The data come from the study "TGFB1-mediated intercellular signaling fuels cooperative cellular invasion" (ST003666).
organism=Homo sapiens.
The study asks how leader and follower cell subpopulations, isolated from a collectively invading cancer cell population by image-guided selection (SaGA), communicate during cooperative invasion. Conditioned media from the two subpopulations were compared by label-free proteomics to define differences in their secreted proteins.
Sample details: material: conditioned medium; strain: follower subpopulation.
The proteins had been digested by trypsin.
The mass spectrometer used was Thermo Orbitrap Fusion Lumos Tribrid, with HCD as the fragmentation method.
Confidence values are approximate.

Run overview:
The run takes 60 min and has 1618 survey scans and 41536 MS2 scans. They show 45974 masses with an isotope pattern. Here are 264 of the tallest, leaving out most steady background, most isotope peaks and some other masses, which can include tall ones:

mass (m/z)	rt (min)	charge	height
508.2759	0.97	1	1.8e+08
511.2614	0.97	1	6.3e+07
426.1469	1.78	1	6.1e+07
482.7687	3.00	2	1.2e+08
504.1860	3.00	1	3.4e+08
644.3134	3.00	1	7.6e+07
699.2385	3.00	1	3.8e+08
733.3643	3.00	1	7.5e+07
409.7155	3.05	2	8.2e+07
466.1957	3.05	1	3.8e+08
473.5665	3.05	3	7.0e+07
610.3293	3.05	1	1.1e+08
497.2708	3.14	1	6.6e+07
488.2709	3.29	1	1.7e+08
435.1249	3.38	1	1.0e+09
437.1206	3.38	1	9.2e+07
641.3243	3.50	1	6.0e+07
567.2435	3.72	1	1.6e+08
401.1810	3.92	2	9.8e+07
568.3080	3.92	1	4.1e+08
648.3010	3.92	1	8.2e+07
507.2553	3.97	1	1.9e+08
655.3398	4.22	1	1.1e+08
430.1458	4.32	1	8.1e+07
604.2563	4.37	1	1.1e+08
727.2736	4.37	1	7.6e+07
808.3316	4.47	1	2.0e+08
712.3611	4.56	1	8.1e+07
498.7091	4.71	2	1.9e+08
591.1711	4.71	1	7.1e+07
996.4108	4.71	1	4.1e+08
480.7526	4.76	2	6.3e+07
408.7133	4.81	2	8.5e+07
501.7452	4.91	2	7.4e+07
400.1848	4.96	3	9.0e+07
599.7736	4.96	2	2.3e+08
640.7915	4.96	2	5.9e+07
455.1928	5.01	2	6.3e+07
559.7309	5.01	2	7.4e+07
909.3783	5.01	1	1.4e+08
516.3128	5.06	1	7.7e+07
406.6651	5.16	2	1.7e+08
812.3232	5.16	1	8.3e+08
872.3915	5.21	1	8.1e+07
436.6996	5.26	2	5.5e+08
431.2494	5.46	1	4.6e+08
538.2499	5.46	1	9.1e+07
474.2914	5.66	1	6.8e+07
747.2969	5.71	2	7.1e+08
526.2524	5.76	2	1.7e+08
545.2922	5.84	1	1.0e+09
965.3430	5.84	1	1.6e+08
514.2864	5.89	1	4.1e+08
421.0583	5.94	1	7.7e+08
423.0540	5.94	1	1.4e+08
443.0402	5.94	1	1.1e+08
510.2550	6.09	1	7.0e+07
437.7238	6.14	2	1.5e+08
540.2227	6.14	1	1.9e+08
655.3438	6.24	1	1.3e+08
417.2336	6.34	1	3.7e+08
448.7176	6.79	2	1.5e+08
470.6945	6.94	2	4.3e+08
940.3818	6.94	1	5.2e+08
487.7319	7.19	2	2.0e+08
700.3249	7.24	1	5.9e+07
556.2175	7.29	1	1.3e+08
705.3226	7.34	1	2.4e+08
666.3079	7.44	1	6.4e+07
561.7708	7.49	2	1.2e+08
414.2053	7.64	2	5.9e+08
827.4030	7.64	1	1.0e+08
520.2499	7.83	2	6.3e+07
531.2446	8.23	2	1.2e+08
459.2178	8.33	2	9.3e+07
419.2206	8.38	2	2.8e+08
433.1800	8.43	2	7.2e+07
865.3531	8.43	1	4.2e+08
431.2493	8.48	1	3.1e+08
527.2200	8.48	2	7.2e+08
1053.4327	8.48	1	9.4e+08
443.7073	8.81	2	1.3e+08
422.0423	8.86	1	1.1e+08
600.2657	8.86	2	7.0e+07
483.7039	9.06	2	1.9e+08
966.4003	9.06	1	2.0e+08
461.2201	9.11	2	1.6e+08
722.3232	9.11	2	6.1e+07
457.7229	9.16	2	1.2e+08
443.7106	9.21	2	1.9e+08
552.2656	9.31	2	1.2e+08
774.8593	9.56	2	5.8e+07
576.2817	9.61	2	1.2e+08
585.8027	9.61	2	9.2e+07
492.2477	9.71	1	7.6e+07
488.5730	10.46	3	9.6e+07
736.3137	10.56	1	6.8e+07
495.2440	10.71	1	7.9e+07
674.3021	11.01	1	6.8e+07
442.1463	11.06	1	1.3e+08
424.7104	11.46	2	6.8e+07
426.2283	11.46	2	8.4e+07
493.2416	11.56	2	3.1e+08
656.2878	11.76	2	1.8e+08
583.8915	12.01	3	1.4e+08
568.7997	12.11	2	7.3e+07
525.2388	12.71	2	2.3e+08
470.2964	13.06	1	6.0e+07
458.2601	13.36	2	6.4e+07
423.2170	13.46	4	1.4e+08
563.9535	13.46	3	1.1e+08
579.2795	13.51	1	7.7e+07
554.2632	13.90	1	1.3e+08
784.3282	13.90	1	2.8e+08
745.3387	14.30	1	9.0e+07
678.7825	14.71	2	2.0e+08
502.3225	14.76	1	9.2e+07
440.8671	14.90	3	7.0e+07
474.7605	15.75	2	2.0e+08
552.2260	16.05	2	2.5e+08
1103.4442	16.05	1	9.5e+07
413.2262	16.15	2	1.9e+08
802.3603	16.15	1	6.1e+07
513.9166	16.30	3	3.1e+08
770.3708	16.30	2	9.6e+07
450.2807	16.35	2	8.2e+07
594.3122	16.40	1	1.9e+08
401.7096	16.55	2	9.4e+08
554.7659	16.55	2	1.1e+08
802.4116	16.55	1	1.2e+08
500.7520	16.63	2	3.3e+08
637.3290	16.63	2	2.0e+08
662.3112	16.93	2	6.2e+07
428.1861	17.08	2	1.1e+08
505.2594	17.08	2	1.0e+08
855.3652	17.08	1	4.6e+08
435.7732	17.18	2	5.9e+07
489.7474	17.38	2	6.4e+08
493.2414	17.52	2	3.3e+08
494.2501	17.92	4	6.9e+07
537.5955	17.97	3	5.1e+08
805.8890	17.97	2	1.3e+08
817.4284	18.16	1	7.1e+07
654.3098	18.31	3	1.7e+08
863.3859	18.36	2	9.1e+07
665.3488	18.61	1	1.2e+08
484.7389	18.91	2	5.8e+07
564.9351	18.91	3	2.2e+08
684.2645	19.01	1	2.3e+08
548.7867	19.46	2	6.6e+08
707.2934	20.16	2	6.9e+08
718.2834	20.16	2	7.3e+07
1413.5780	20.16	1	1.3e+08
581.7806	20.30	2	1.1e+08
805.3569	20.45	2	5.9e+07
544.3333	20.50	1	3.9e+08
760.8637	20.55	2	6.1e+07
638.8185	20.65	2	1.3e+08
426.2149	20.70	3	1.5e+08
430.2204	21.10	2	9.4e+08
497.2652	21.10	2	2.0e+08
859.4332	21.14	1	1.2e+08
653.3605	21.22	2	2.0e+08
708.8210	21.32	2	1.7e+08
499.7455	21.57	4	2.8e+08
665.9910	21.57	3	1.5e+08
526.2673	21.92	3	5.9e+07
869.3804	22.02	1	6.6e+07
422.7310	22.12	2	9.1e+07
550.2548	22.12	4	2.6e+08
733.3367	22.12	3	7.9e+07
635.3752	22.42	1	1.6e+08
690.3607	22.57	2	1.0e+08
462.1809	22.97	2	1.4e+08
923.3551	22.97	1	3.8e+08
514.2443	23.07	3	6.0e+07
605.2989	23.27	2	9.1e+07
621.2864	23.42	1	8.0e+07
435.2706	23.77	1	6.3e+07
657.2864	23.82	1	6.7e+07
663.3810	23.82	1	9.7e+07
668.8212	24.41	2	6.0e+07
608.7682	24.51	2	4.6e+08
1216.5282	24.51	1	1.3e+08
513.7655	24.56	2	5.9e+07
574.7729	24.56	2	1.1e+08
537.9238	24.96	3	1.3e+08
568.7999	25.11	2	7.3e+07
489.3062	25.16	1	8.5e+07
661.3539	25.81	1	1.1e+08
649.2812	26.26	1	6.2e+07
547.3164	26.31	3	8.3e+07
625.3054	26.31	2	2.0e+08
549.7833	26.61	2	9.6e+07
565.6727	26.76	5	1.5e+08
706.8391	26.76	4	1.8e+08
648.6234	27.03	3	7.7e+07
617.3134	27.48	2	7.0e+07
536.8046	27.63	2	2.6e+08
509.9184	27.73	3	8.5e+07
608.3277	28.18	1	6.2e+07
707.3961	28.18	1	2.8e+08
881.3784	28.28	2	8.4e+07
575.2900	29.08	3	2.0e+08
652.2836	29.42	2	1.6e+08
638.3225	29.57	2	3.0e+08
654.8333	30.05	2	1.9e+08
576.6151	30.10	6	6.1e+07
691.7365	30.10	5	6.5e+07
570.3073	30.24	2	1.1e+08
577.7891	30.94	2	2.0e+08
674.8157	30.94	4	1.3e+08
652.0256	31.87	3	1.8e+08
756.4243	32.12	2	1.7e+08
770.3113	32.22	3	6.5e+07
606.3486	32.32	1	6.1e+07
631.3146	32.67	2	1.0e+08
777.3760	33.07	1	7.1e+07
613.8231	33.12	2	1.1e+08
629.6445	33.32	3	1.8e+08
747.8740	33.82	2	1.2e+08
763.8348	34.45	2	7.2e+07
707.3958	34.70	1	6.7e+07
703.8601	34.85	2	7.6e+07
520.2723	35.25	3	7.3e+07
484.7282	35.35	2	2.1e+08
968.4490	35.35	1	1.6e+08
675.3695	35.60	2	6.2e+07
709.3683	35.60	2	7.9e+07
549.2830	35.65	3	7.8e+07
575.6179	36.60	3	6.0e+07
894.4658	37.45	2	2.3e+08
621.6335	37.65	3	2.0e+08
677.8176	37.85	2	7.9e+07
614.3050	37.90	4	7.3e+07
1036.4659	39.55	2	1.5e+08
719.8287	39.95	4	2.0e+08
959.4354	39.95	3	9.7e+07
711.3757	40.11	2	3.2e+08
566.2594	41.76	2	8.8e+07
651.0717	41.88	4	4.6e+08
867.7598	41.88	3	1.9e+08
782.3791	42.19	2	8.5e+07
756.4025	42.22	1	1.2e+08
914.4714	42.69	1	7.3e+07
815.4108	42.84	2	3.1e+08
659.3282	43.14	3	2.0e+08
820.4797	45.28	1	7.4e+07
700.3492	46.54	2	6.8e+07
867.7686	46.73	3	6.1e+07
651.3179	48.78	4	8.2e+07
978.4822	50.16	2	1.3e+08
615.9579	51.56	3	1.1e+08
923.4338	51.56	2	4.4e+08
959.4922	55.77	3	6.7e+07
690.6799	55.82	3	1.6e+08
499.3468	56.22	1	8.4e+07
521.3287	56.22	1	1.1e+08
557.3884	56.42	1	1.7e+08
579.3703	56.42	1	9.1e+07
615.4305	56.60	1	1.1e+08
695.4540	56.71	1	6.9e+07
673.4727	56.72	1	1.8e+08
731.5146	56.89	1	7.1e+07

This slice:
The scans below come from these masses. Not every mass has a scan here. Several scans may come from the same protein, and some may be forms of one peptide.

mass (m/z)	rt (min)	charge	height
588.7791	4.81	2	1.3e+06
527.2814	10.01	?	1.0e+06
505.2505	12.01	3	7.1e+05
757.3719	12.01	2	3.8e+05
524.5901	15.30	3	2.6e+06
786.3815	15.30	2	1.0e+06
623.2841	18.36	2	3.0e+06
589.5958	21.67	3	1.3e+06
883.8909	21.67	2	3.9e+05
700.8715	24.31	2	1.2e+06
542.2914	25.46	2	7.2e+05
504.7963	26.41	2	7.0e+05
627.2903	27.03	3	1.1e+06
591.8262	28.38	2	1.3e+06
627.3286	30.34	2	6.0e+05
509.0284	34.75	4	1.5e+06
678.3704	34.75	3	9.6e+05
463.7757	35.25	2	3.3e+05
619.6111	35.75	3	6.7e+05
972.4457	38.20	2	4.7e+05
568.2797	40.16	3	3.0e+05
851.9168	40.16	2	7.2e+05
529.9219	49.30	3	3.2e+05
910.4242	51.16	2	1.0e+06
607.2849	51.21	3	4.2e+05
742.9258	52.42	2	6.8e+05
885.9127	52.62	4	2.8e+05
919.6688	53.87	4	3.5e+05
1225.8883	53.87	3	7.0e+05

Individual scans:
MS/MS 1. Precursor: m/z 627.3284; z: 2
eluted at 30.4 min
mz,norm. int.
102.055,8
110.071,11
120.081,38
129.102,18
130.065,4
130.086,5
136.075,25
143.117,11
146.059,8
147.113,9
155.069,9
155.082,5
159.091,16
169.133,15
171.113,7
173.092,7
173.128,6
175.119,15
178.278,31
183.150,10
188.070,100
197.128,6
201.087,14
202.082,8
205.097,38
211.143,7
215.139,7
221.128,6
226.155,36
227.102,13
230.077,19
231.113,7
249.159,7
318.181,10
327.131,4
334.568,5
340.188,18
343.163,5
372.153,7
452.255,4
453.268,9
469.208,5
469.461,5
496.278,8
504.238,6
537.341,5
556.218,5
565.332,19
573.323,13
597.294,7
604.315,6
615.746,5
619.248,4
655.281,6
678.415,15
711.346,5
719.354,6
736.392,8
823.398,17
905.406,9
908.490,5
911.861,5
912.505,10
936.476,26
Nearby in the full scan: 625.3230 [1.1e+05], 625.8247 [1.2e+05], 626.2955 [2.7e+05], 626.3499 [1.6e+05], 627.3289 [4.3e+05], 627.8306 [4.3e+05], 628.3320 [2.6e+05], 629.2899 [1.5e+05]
Match: AEGNPKPEIIW 99%
Peak identities:
immonium E: 102.055
immonium W: 159.091
a2: 173.092
b2: 201.087
y1: 205.097
y2: 318.181
b4: 372.153
b5: 469.208
b6: 597.294
b8: 823.398
b9: 936.476

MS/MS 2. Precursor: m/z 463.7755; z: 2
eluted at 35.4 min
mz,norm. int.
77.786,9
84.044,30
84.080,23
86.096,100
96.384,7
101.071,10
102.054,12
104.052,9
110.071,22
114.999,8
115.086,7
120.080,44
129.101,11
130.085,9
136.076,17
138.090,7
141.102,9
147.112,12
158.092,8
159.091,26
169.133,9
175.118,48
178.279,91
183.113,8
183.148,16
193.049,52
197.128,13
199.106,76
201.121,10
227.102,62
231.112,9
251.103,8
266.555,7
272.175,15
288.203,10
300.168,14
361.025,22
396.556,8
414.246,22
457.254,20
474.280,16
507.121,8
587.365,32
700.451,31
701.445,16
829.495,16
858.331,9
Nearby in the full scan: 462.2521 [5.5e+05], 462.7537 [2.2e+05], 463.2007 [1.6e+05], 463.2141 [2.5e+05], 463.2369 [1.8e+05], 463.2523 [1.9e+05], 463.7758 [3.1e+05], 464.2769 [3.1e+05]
Match: PEIIWLR 99%
Peak identities:
immonium E-H2O: 84.044
immonium L/I: 86.096
immonium E: 102.054
y1-NH3: 158.092
immonium W: 159.091
y1: 175.118
a2: 199.106
b2: 227.102
int. IW-CO: 272.175
y2: 288.203
int. IW: 300.168
y3-NH3: 457.254
y3: 474.280
y4: 587.365
y5: 700.451
y6: 829.495

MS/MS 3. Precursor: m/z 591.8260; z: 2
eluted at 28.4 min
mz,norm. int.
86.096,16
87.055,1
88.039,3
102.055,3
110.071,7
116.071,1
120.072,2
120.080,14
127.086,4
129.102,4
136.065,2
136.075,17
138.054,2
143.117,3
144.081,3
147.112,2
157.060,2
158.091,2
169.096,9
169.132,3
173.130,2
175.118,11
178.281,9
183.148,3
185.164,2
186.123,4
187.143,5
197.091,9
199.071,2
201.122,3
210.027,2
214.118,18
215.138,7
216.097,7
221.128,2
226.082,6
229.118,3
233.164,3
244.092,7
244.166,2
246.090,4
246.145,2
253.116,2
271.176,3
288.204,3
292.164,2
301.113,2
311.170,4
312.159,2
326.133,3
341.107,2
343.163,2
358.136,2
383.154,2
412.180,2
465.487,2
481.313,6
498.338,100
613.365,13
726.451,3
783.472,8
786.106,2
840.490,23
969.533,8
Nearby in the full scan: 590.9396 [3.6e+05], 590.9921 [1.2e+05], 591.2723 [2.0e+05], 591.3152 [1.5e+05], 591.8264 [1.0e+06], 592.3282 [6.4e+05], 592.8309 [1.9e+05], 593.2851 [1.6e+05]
Match: VNEGGIDPLLR 99%
Peak identities:
immonium L/I: 86.096
immonium N: 87.055
immonium D: 88.039
immonium E: 102.055
y1-NH3: 158.091
y1: 175.118
a2: 186.123
b2-NH3: 197.091
int. ID-CO: 201.122
b2: 214.118
int. NE-CO: 216.097
int. NE-H2O: 226.082
int. ID: 229.118
int. NE: 244.092
y2-NH3: 271.176
y2: 288.204
int. NEG: 301.113
b3-NH3: 326.133
b3: 343.163
int. NEGG: 358.136
b4-NH3: 383.154
y4-NH3: 481.313
y4: 498.338
y5: 613.365
y6: 726.451
y7: 783.472
y8: 840.490
y9: 969.533

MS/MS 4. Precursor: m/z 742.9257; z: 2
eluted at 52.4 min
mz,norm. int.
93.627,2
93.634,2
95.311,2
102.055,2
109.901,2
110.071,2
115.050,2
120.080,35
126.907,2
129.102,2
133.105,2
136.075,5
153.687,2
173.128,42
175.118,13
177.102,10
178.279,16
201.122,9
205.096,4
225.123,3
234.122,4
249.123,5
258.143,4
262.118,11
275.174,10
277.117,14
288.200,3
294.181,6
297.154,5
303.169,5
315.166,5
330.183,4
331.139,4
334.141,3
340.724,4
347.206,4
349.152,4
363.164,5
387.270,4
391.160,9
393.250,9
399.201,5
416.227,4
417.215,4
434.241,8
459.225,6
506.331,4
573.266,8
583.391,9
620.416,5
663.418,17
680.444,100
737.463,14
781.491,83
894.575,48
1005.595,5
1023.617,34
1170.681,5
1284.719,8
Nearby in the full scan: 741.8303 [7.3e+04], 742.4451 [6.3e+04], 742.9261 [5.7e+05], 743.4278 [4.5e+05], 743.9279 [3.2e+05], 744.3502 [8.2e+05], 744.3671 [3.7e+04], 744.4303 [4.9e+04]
Match: SLGGFEITPPVVLR 99%
Peak identities:
immonium E: 102.055
int. GG: 115.050
immonium F: 120.080
a2: 173.128
y1: 175.118
int. GF-CO: 177.102
b2: 201.122
int. GF: 205.096
int. FE-CO: 249.123
b3: 258.143
int. GGF: 262.118
int. FE: 277.117
y2: 288.200
int. PPV: 294.181
b4-H2O: 297.154
b4: 315.166
int. GFE: 334.141
y3: 387.270
int. GGFE: 391.160
int. PPVV: 393.250
int. PPVVL: 506.331
b6-H2O: 573.266
y5: 583.391
y6-NH3: 663.418
y6: 680.444
y7: 781.491
y8: 894.575
y9-H2O: 1005.595
y9: 1023.617
y10: 1170.681
y12: 1284.719

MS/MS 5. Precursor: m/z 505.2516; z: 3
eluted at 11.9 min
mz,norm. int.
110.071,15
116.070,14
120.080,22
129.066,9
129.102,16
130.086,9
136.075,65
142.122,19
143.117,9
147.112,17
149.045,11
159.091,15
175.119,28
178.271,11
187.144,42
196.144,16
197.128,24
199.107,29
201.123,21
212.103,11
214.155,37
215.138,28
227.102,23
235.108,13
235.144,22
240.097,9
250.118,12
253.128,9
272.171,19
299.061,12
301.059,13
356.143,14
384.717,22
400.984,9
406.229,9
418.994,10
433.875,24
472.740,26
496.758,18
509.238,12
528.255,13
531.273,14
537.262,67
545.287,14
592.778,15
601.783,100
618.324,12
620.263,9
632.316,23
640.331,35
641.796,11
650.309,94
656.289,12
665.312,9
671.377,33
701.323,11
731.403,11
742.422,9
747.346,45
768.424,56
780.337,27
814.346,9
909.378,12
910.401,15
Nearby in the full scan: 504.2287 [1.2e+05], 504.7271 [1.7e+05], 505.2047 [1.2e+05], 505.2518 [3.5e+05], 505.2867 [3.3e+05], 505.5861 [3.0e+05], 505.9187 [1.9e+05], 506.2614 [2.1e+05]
Match: ITPEELNC(cam)ERPR 99%
Peak identities:
y1: 175.119
a2: 187.144
b2-H2O: 197.128
b2: 215.138
y2: 272.171
int. PEE: 356.143
y10(3+): 433.875
y7(2+): 472.740
y8-H2O(2+): 528.255
y8(2+): 537.262
y9-H2O(2+): 592.778
y9(2+): 601.783
y10-NH3(2+): 641.796
y10(2+): 650.309

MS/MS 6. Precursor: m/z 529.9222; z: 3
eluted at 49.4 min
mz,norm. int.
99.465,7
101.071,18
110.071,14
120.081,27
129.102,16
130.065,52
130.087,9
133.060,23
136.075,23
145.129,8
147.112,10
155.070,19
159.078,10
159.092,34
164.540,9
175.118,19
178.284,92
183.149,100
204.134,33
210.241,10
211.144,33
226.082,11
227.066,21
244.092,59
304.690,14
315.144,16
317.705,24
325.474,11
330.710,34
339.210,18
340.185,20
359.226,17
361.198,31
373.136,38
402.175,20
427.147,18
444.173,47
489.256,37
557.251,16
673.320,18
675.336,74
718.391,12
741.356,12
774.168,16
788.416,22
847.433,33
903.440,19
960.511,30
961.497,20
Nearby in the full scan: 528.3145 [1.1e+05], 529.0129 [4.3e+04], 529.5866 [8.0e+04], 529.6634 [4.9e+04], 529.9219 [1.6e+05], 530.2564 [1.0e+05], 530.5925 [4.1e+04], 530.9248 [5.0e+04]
Match: DQEAIQDLWQWR 99%
Peak identities:
immonium Q: 101.071
immonium W: 159.092
y1: 175.118
b2-H2O: 226.082
b2-NH3: 227.066
b2: 244.092
y2: 361.198
b3: 373.136
b4-NH3: 427.147
b4: 444.173
y3: 489.256
b5: 557.251
y4: 675.336
y5: 788.416
y6: 903.440

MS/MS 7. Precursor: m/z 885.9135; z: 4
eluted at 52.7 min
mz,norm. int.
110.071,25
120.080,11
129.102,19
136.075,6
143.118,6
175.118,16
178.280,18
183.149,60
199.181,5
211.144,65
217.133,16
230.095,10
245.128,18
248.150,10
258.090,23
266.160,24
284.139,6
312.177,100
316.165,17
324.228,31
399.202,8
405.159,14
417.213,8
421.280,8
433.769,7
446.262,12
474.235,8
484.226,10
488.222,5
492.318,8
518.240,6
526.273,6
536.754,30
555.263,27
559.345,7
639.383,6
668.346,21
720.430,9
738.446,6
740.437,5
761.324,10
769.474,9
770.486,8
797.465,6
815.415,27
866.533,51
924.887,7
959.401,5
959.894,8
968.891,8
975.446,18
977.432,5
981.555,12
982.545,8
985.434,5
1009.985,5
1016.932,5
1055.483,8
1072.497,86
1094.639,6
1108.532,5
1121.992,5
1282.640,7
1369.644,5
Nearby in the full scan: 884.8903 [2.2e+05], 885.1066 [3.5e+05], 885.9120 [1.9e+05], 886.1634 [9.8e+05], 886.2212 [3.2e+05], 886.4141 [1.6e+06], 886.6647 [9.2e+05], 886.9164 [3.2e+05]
Match: PLLPFATGPPTEC(cam)M(ox)RDENESPIPC(cam)FLAGDHR 85% or PLLPFATGPP(ox)TEC(cam)MRDENESPIPC(cam)FLAGDHR 5% or PLLPFATGP(ox)PTEC(cam)MRDENESPIPC(cam)FLAGDHR 5%
Peak identities (first sequence):
immonium H: 110.071
immonium F: 120.080
y1: 175.118
a2: 183.149
b2: 211.144
int. PF-CO: 217.133
int. PC(cam)-CO: 230.095
int. PF: 245.128
int. PC(cam): 258.090
y2: 312.177
int. PFA: 316.165
b3: 324.228
y7-H2O(2+): 399.202
int. PC(cam)F: 405.159
int. PFAT: 417.213
b4: 421.280
int. PFATG: 474.235
y4: 484.226
y8(2+): 488.222
int. IPC(cam)F: 518.240
y9(2+): 536.754
y5: 555.263
b6: 639.383
y6: 668.346
b7: 740.437
y7: 815.415
y8: 975.446
y9: 1072.497
y11: 1282.640

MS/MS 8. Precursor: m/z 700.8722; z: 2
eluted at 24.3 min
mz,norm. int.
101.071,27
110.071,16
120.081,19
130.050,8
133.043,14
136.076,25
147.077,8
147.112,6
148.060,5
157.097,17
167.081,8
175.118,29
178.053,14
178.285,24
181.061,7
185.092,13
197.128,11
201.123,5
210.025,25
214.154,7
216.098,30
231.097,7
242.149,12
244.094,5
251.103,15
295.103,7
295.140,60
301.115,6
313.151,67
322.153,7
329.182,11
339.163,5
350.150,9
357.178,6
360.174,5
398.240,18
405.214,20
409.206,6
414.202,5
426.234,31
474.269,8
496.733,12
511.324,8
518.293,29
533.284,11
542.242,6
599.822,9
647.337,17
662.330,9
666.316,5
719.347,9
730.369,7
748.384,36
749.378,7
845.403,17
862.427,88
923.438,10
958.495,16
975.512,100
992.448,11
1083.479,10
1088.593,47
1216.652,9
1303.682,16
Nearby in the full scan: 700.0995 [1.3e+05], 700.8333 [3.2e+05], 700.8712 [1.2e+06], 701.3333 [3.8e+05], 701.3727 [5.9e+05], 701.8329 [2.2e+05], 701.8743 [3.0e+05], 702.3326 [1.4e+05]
Match: PSQLLNTELTER 99%
Peak identities:
immonium Q: 101.071
a2: 157.097
b2-H2O: 167.081
y1: 175.118
b2: 185.092
int. QL-CO: 214.154
int. SQ: 216.098
int. TE: 231.097
int. QL: 242.149
b3-H2O: 295.140
b3: 313.151
int. SQL: 329.182
a4: 398.240
b4-NH3: 409.206
b4: 426.234
y4: 518.293
y10-H2O(2+): 599.822
y5: 647.337
y6-H2O: 730.369
y6: 748.384
y7-NH3: 845.403
y7: 862.427
y8: 975.512
y9: 1088.593
y10: 1216.652
y11: 1303.682

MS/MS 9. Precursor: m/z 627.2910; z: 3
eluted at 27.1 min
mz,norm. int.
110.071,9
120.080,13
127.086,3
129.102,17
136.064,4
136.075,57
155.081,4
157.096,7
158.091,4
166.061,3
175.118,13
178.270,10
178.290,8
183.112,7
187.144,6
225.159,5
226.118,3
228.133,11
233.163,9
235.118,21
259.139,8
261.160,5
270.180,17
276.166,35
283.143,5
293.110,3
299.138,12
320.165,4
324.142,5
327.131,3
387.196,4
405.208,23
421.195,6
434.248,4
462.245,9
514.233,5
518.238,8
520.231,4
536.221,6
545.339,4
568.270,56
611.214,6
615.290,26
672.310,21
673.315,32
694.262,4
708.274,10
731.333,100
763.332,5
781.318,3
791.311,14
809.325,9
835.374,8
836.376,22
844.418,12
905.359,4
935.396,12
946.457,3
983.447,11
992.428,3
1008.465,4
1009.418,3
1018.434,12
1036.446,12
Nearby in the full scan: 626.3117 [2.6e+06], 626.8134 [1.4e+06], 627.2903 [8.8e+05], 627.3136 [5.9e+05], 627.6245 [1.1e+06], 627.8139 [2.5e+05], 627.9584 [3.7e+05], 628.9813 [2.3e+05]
Match: LNPHWDGDTIYYETR 99%
Peak identities:
immonium H: 110.071
immonium Y: 136.075
y1-NH3: 158.091
y1: 175.118
b2: 228.133
int. PH: 235.118
y2-NH3: 259.139
y2: 276.166
int. YE: 293.110
int. YY-CO: 299.138
int. HW: 324.142
int. YY: 327.131
y3-H2O: 387.196
y3: 405.208
int. PHW: 421.195
a4: 434.248
b4: 462.245
int. PHWD: 536.221
y4: 568.270
int. PHWDGD: 708.274
y5: 731.333
y6: 844.418
b8: 935.396
b9-H2O: 1018.434
b9: 1036.446
Likely also present: GVLFYGPPGC(cam)GK, 2+, precursor 626.31. Ions: b2 157.096, b3 270.180, y5 518.238, y6 615.290, y7 672.310, y8 835.374

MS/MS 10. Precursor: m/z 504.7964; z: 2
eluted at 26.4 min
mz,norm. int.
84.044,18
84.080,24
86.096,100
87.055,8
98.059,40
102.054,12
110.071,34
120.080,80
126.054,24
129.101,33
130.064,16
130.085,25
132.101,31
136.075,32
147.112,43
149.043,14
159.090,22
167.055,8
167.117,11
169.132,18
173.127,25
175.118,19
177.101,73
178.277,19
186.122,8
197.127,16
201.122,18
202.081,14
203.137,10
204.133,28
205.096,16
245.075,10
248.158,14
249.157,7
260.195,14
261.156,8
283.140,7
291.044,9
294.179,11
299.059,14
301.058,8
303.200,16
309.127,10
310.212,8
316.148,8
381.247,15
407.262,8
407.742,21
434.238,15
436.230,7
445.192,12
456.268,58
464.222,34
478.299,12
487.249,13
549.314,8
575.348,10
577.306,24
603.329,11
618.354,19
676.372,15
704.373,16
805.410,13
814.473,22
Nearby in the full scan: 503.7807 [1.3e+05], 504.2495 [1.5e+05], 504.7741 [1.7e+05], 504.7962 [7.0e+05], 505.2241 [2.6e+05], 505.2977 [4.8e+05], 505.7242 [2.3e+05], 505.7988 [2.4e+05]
Match: PPPVIAWTK 99%
Peak identities:
immonium K-NH3: 84.080
immonium L/I: 86.096
y1-H2O: 129.101
y1-NH3: 130.085
y1: 147.112
immonium W: 159.090
a2: 167.117
b2-H2O: 177.101
y2: 248.158
int. PPV: 294.179
int. PVI: 310.212
int. PVIA: 381.247
int. PPVI: 407.262
y7(2+): 407.742
y3: 434.238
y8(2+): 456.268
int. PPVIA: 478.299
b6: 575.348
y5: 618.354
y7: 814.473

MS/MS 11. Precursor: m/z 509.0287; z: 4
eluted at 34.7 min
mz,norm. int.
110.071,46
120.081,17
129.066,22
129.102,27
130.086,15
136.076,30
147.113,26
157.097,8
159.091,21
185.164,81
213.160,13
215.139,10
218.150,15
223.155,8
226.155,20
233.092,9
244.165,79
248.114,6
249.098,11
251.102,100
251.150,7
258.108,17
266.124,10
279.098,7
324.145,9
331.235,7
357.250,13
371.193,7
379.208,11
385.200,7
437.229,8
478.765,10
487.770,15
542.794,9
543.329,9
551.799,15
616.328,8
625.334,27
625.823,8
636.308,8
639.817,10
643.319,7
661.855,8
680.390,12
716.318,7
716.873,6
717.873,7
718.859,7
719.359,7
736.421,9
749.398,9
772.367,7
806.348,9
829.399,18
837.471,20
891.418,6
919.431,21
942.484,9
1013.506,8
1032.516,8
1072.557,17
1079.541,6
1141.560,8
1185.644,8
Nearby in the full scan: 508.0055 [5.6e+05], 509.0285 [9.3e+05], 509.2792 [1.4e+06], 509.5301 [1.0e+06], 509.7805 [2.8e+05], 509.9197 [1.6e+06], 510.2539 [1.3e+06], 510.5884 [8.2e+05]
Match: IVGAEIQHITYQHWLPK 99%
Peak identities:
immonium H: 110.071
y1-H2O: 129.102
y1-NH3: 130.086
immonium Y: 136.076
y1: 147.113
immonium W: 159.091
a2: 185.164
b2: 213.160
y2-H2O: 226.155
y2: 244.165
int. GAE: 258.108
y3: 357.250
int. EIQ: 371.193
int. IQH: 379.208
int. HWL: 437.229
y4: 543.329
y10(2+): 661.855
y5: 680.390
y11-H2O(2+): 716.873
y8: 1072.557
y9: 1185.644

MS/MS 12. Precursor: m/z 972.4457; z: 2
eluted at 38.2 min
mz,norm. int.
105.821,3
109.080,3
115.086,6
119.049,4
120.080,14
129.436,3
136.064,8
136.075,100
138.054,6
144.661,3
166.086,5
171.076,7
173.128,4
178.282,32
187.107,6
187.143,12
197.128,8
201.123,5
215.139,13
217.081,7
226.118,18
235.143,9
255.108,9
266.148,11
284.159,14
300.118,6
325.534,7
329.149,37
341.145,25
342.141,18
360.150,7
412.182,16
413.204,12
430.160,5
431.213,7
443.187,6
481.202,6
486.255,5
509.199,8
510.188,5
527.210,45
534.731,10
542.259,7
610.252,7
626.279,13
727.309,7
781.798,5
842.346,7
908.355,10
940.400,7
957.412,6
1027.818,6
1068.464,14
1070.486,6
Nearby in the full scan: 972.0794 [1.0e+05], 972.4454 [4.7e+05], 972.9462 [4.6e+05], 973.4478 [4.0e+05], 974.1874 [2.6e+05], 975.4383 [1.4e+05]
Match: ITSEPQDADVTSGNTVYF 90%
Peak identities:
immonium F: 120.080
immonium Y: 136.075
y1: 166.086
a2: 187.143
b2-H2O: 197.128
b2: 215.139
b3-H2O: 284.159
y2: 329.149
int. PQD: 341.145
int. TSGN: 360.150
int. PQDA: 412.182
b4-H2O: 413.204
b4: 431.213
int. PQDAD: 527.210
y5-NH3: 626.279
b9: 957.412

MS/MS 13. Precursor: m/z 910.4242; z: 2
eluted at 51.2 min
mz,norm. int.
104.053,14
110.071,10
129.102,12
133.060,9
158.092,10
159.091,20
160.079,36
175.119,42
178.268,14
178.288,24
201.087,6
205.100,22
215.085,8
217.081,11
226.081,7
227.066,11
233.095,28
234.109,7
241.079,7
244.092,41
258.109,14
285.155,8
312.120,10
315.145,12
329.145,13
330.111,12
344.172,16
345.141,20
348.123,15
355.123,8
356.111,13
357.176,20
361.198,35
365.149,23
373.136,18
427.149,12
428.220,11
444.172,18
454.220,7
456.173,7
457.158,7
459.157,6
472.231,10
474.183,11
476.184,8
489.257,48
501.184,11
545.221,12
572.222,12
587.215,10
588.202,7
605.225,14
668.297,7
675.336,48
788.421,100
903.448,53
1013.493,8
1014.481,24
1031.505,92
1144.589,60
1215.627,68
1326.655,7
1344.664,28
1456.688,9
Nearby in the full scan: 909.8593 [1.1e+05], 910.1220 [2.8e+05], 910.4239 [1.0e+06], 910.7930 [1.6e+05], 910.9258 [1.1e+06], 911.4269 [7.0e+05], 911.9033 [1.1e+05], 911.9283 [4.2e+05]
Against scan 6, the neutral mass is about 232.09 Da heavier. The peaks in common include that scan's y1, y2, y3, y4, y5 and y6. Shifted by that mass: scan 6's b2 to 476.184 (b4 here), b3 to 605.225 (b5 here).
Match: MTDQEAIQDLWQWR 99%
Peak identities:
immonium M: 104.053
y1-NH3: 158.092
immonium W: 159.091
y1: 175.119
int. EA: 201.087
a2: 205.100
b2-H2O: 215.085
int. TD: 217.081
b2: 233.095
int. DQ: 244.092
int. QE: 258.109
int. WQ: 315.145
int. QEA: 329.145
b3-H2O: 330.111
y2-NH3: 344.172
int. TDQ: 345.141
b3: 348.123
int. DQE-H2O: 355.123
int. IQD: 357.176
y2: 361.198
int. DQE: 373.136
int. DQEA: 444.172
b4-NH3: 459.157
y3-NH3: 472.231
int. TDQE: 474.183
b4: 476.184
y3: 489.257
b5-H2O: 587.215
b5-NH3: 588.202
b5: 605.225
y4: 675.336
y5: 788.421
y6: 903.448
y7-H2O: 1013.493
y7-NH3: 1014.481
y7: 1031.505
y8: 1144.589
y9: 1215.627
y10-H2O: 1326.655
y10: 1344.664

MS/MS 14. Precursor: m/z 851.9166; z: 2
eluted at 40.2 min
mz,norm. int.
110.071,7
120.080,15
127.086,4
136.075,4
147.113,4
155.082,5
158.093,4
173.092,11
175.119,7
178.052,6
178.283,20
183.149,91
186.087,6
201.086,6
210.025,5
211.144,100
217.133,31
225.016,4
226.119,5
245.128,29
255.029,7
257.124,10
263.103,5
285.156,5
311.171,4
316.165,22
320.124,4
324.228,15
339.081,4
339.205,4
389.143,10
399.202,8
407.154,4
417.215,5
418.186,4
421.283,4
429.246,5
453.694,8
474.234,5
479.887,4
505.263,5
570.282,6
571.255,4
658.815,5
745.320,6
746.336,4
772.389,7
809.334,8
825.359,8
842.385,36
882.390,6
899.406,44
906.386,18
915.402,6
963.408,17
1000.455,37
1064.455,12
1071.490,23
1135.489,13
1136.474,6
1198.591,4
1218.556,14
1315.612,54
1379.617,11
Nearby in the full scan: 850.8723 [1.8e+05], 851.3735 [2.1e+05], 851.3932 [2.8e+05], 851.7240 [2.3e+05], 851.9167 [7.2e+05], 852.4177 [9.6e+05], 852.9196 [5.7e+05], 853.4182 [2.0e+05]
Against scan 7, this peptide measures about 1837.81 Da lighter. Recurring here: that scan's b2, b3, b4 and y1.
Match: PLLPFATGPPTEC(cam)M(ox)R 95% or PLLPFATGPP(ox)TEC(cam)MR 5%
Peak identities (first sequence):
immonium F: 120.080
y1-NH3: 158.093
y1: 175.119
a2: 183.149
b2: 211.144
int. PFA: 316.165
b3: 324.228
int. PFAT: 417.215
y3-CH4SO: 418.186
b4: 421.283
y7(2+): 453.694
int. PFATG: 474.234
y6: 809.334
y7-CH4SO: 842.385
y8-CH4SO: 899.406
y7: 906.386
y8: 963.408
y9-CH4SO: 1000.455
y9: 1064.455
y10-CH4SO: 1071.490
y10: 1135.489
y11-CH4SO: 1218.556
y12-CH4SO: 1315.612
y12: 1379.617

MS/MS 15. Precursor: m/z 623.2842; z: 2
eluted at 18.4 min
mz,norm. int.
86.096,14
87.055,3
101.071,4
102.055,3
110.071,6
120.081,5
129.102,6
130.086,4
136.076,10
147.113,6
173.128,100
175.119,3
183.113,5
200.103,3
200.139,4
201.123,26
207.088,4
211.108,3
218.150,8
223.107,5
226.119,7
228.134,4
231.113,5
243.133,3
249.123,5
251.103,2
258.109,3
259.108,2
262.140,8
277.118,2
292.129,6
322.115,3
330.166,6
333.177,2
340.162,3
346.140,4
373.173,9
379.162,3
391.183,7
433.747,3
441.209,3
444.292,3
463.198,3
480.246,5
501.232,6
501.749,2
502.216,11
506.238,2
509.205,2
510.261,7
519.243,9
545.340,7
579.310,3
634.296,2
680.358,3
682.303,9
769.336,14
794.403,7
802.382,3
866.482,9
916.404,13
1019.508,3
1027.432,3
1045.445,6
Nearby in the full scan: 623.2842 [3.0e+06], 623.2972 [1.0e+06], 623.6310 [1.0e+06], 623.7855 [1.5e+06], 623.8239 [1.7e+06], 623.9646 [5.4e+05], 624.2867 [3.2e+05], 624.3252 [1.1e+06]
Match: SLEFSYQEDK 99%
Peak identities:
immonium L/I: 86.096
immonium Q: 101.071
immonium E: 102.055
immonium F: 120.081
y1-H2O: 129.102
y1-NH3: 130.086
immonium Y: 136.076
y1: 147.113
a2: 173.128
b2-H2O: 183.113
b2: 201.123
int. SY-CO: 223.107
int. LE: 243.133
int. EF-CO: 249.123
int. SY: 251.103
int. QE: 258.109
int. EF-H2O: 259.108
y2: 262.140
int. EF: 277.118
int. YQ: 292.129
b3: 330.166
y3-H2O: 373.173
int. SYQ: 379.162
y3: 391.183
y4-H2O: 501.232
y4-NH3: 502.216
y4: 519.243
y5: 682.303
y6: 769.336
y7: 916.404
y8-H2O: 1027.432
y8: 1045.445

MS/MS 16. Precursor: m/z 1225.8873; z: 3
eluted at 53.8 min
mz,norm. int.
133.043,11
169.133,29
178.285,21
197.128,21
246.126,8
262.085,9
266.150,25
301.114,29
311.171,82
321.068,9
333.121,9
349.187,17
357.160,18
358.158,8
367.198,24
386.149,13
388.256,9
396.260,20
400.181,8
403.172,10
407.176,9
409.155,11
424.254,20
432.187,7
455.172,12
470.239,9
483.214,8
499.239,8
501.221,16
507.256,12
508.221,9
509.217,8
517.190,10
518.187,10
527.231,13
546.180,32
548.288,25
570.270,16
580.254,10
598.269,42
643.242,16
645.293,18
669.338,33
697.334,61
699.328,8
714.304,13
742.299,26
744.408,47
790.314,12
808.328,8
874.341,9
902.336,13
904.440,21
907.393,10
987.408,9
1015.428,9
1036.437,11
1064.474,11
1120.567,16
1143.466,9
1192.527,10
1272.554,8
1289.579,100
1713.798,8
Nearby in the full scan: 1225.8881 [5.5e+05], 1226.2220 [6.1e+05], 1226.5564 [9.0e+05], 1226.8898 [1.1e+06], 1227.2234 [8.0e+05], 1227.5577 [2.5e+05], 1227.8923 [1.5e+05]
Match: DGQVTC(cam)FVEAC(cam)PPATC(cam)AVPVNIPGAC(cam)C(cam)PVC(cam)LQK 90%
Peak identities:
immonium C(cam): 133.043
int. PPA: 266.150
b3: 301.114
int. PVN: 311.171
int. ATC(cam): 333.121
int. C(cam)PV: 357.160
int. PPAT: 367.198
int. PGAC(cam): 386.149
y3: 388.256
b4: 400.181
int. C(cam)FV: 407.176
int. TC(cam)F: 409.155
int. PVNI: 424.254
int. TC(cam)AV: 432.187
int. PVC(cam)L: 470.239
b5-H2O: 483.214
int. VTC(cam)F: 508.221
int. C(cam)C(cam)PV: 517.190
int. PPATC(cam): 527.231
int. PGAC(cam)C(cam): 546.180
y4: 548.288
int. PPATC(cam)A: 598.269
b6-H2O: 643.242
y11(2+): 645.293
y6: 744.408
b7-H2O: 790.314
b7: 808.328
y7: 904.440
b8: 907.393
b9: 1036.437
y8: 1064.474
y10: 1192.527
y11-NH3: 1272.554
y11: 1289.579

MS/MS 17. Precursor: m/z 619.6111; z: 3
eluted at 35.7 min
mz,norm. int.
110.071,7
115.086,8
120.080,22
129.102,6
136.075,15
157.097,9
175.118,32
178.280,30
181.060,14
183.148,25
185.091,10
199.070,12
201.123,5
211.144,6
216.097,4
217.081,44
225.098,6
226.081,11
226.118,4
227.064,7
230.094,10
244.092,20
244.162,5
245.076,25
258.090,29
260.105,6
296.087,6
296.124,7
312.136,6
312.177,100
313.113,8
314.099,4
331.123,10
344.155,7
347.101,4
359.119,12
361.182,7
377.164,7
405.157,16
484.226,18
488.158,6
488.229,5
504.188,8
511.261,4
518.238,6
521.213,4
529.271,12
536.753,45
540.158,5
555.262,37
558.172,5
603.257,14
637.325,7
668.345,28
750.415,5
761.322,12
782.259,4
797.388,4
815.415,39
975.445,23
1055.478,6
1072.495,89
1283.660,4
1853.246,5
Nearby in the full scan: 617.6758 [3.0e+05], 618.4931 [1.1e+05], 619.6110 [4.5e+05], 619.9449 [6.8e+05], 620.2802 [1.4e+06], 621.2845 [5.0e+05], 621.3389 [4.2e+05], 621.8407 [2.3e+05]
Relative to scan 7, this peptide measures about 1683.81 Da lighter. Recurring here: that scan's y4, y5, y6, y7, y8, y8(2+), y9 and y9(2+).
Match: DENESPIPC(cam)FLAGDHR 99%
Peak identities:
immonium H: 110.071
immonium F: 120.080
int. SP-CO: 157.097
y1: 175.118
int. PI-CO: 183.148
int. SP: 185.091
int. PI: 211.144
int. EN-CO: 216.097
a2: 217.081
int. EN-H2O: 226.081
b2-H2O: 227.064
int. PC(cam)-CO: 230.094
int. EN: 244.092
b2: 245.076
int. PC(cam): 258.090
y2: 312.177
a3: 331.123
b3: 359.119
int. PC(cam)F: 405.157
y4: 484.226
b4: 488.158
y8(2+): 488.229
y9(2+): 536.753
y5: 555.262
b5-NH3: 558.172
y6: 668.345
y7: 815.415
y8: 975.445
y9-NH3: 1055.478
y9: 1072.495

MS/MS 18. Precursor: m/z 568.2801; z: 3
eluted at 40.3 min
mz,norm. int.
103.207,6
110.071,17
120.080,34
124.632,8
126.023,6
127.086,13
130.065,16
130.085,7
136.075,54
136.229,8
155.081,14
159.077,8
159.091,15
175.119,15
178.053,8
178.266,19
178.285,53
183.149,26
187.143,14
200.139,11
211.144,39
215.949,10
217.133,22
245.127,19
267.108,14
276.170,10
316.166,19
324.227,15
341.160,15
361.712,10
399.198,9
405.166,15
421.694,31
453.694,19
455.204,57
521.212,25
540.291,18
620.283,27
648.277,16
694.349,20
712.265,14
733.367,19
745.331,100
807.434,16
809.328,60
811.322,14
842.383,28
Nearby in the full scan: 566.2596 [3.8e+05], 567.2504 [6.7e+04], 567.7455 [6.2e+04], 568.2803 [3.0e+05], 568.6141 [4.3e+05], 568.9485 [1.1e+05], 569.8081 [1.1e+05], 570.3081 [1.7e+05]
Same neutral mass as scan 14, at another charge and at about the same time. Recurring here: that scan's b2, b3, y1, y6 and y7(2+).
Match: PLLPFATGPPTEC(cam)M(ox)R 85% or none of these 15%
Peak identities:
immonium F: 120.080
y1: 175.119
a2: 183.149
b2: 211.144
int. PFA: 316.166
b3: 324.227
y6(2+): 405.166
y7-CH4SO(2+): 421.694
y7(2+): 453.694
y5-CH4SO: 648.277
y5: 712.265
y6-CH4SO: 745.331
y6: 809.328
y7-CH4SO: 842.383

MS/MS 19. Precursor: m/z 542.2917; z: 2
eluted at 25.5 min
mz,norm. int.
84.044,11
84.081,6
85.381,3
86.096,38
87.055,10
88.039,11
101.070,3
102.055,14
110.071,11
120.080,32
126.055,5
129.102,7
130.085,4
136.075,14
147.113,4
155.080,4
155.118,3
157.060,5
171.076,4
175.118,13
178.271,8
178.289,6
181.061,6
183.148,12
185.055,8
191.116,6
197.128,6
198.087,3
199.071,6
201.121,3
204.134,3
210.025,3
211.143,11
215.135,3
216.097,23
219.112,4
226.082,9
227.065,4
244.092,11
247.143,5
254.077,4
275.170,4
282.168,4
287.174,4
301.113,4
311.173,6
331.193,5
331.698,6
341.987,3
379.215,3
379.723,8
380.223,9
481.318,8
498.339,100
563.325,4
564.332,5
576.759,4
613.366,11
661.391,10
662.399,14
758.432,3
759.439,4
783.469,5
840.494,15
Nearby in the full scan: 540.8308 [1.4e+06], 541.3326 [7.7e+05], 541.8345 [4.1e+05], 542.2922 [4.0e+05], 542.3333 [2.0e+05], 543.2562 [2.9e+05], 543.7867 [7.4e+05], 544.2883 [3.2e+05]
Compared with scan 3, this peptide measures about 99.07 Da lighter. Shared peaks include scan 3's y1, y4, y5, y7 and y8. Shifted by that mass: scan 3's b3 to 244.092 (b2 here).
Match: NEGGIDPLLR 99%
Peak identities:
immonium E-H2O: 84.044
immonium L/I: 86.096
a1: 87.055
immonium D: 88.039
immonium E: 102.055
y1: 175.118
int. PL-CO: 183.148
int. PL: 211.143
a2: 216.097
b2-H2O: 226.082
b2-NH3: 227.065
b2: 244.092
b3: 301.113
y4-NH3: 481.318
y4: 498.339
y5: 613.366
y7: 783.469
y8: 840.494

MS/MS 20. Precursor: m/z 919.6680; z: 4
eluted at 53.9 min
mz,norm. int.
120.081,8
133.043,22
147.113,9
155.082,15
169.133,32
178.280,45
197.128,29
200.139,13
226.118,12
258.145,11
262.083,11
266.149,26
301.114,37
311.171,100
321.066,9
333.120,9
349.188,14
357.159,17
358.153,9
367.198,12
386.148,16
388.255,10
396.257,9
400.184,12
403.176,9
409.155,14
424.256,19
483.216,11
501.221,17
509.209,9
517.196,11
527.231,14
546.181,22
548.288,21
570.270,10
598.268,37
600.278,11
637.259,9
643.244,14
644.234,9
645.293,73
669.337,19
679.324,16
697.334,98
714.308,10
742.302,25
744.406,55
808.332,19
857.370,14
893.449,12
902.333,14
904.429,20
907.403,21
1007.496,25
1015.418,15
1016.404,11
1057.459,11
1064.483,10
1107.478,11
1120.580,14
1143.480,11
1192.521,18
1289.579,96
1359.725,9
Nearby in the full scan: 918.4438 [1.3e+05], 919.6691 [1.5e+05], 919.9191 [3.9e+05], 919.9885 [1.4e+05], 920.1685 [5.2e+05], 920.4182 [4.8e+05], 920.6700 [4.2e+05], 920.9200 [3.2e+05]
Same neutral mass as scan 16, at another charge and at about the same time. The peaks in common include scan 16's y3, y4, y6, y7, y8, y10, y11 and y11(2+).
Match: DGQVTC(cam)FVEAC(cam)PPATC(cam)AVPVNIPGAC(cam)C(cam)PVC(cam)LQK 90%
Peak identities:
immonium F: 120.081
immonium C(cam): 133.043
y1: 147.113
int. PGA: 226.118
y2-NH3: 258.145
int. PPA: 266.149
b3: 301.114
int. PVN: 311.171
int. ATC(cam): 333.120
int. C(cam)PV: 357.159
int. PPAT: 367.198
int. PGAC(cam): 386.148
y3: 388.255
b4: 400.184
int. TC(cam)F: 409.155
int. PVNI: 424.256
b5-H2O: 483.216
int. PPATC(cam): 527.231
int. PGAC(cam)C(cam): 546.181
y4: 548.288
int. PPATC(cam)A: 598.268
int. PATC(cam)AV: 600.278
b6-H2O: 643.244
b6-NH3: 644.234
y11(2+): 645.293
y6: 744.406
b7: 808.332
y7: 904.429
b8: 907.403
y8: 1064.483
b10: 1107.478
y10: 1192.521
y11: 1289.579

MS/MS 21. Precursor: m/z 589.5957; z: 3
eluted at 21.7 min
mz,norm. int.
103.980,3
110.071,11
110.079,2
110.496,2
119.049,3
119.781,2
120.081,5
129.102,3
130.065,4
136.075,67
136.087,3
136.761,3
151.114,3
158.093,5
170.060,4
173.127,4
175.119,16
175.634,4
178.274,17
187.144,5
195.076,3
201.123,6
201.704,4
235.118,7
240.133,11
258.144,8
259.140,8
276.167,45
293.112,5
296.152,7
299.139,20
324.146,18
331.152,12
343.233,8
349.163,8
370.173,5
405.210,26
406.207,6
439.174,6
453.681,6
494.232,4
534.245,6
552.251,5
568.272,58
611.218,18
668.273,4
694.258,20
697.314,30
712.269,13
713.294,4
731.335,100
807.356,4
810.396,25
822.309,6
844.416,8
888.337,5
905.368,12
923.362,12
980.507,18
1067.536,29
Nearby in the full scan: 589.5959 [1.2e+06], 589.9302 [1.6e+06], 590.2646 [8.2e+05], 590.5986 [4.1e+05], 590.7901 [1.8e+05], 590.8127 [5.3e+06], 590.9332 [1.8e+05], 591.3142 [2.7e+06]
Relative to scan 9, the neutral mass is about 113.09 Da lighter. The peaks in common include that scan's y1, y2, y3, y4, y5 and y6. Shifted by that mass: that scan's b4 to 349.163 (b3 here), b8 to 822.309 (b7 here), b9 to 923.362 (b8 here).
Match: NPHWDGDTIYYETR 99%
Peak identities:
immonium H: 110.071
immonium Y: 136.075
y1-NH3: 158.093
y1: 175.119
b2-NH3: 195.076
int. PH: 235.118
y2-NH3: 259.140
y2: 276.167
int. YE: 293.112
int. HW-CO: 296.152
int. HW: 324.146
b3-H2O: 331.152
b3: 349.163
y3: 405.210
int. HWD: 439.174
y4: 568.272
y5: 731.335
b7: 822.309
y6: 844.416
b8: 923.362

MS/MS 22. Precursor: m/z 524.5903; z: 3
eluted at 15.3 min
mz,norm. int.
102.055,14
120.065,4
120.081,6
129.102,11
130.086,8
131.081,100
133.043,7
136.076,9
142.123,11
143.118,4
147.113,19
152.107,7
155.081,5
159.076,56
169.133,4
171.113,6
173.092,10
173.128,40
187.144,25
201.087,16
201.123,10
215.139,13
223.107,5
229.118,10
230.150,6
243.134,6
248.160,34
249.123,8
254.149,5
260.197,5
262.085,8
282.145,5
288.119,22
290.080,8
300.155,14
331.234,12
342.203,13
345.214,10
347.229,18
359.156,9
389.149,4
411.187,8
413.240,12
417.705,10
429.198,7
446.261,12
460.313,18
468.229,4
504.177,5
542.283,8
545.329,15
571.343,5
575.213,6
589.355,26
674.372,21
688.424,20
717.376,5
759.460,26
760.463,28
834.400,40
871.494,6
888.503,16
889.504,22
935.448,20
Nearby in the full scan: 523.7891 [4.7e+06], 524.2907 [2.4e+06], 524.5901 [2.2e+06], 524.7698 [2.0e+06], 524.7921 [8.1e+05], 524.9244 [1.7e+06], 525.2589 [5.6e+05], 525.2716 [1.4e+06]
Relative to scan 15, the neutral mass is about 326.20 Da heavier. The peaks in common include scan 15's b2 and y1. Moved by the same mass: that scan's y3 to 717.376 (y6 here).
Match: SLEFSYQEDKPTK 90%
Peak identities:
immonium E: 102.055
immonium F: 120.081
y1-H2O: 129.102
y1-NH3: 130.086
immonium Y: 136.076
y1: 147.113
a2: 173.128
b2: 201.123
y2-H2O: 230.150
y2: 248.160
y3: 345.214
y6: 717.376

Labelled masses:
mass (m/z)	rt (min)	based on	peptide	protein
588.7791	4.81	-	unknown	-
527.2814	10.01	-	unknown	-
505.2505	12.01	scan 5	ITPEELNC(cam)ERPR	PXDN
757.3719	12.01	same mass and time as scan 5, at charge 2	ITPEELNC(cam)ERPR	PXDN
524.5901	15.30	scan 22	SLEFSYQEDKPTK	PXDN
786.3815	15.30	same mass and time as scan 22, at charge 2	SLEFSYQEDKPTK	PXDN
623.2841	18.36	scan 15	SLEFSYQEDK	PXDN
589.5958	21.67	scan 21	NPHWDGDTIYYETR	PXDN
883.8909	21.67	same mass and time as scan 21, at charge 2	NPHWDGDTIYYETR	PXDN
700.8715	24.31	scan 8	PSQLLNTELTER	PXDN
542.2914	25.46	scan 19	NEGGIDPLLR	PXDN
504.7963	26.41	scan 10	PPPVIAWTK	PXDN
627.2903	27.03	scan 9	LNPHWDGDTIYYETR	PXDN
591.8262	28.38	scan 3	VNEGGIDPLLR	PXDN
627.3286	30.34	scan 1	AEGNPKPEIIW	PXDN (or a close relative)
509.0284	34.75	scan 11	IVGAEIQHITYQHWLPK	PXDN
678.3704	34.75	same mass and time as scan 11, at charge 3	IVGAEIQHITYQHWLPK	PXDN
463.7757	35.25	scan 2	PEIIWLR	PXDN
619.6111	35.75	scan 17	DENESPIPC(cam)FLAGDHR	PXDN
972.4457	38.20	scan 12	ITSEPQDADVTSGNTVYF	PXDN
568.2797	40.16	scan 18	PLLPFATGPPTEC(cam)M(ox)R	PXDN
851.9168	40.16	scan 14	PLLPFATGPPTEC(cam)M(ox)R (site uncertain)	PXDN
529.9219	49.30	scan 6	DQEAIQDLWQWR	NPM1
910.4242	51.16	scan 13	MTDQEAIQDLWQWR	NPM1
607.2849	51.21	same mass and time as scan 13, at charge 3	MTDQEAIQDLWQWR	NPM1
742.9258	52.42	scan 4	SLGGFEITPPVVLR	NPM1
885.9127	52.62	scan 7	PLLPFATGPPTEC(cam)M(ox)RDENESPIPC(cam)FLAGDHR (site uncertain)	PXDN
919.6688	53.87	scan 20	DGQVTC(cam)FVEAC(cam)PPATC(cam)AVPVNIPGAC(cam)C(cam)PVC(cam)LQK	PXDN
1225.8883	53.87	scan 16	DGQVTC(cam)FVEAC(cam)PPATC(cam)AVPVNIPGAC(cam)C(cam)PVC(cam)LQK	PXDN

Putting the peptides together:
- Scans 1, 2, 3, 5, 7, 8, 9, 10, 11, 12, 14, 15, 16, 17, 18, 19, 20, 21 and 22: 17 peptides of Peroxidasin homolog (PXDN, Q92626). These scans cover residues 236-265, 269-281, 460-468, 947-977, 1005-1019, 1021-1037, 1109-1119, 1131-1142, 1337-1349 and 1441-1473 of its 1479 residues. 1 of the peptides could also come from a close relative.
- Scans 4, 6 and 13: 3 peptides of Nucleophosmin (NPM1, P06748). These scans cover residues 88-101 and 278-291 of its 294 residues.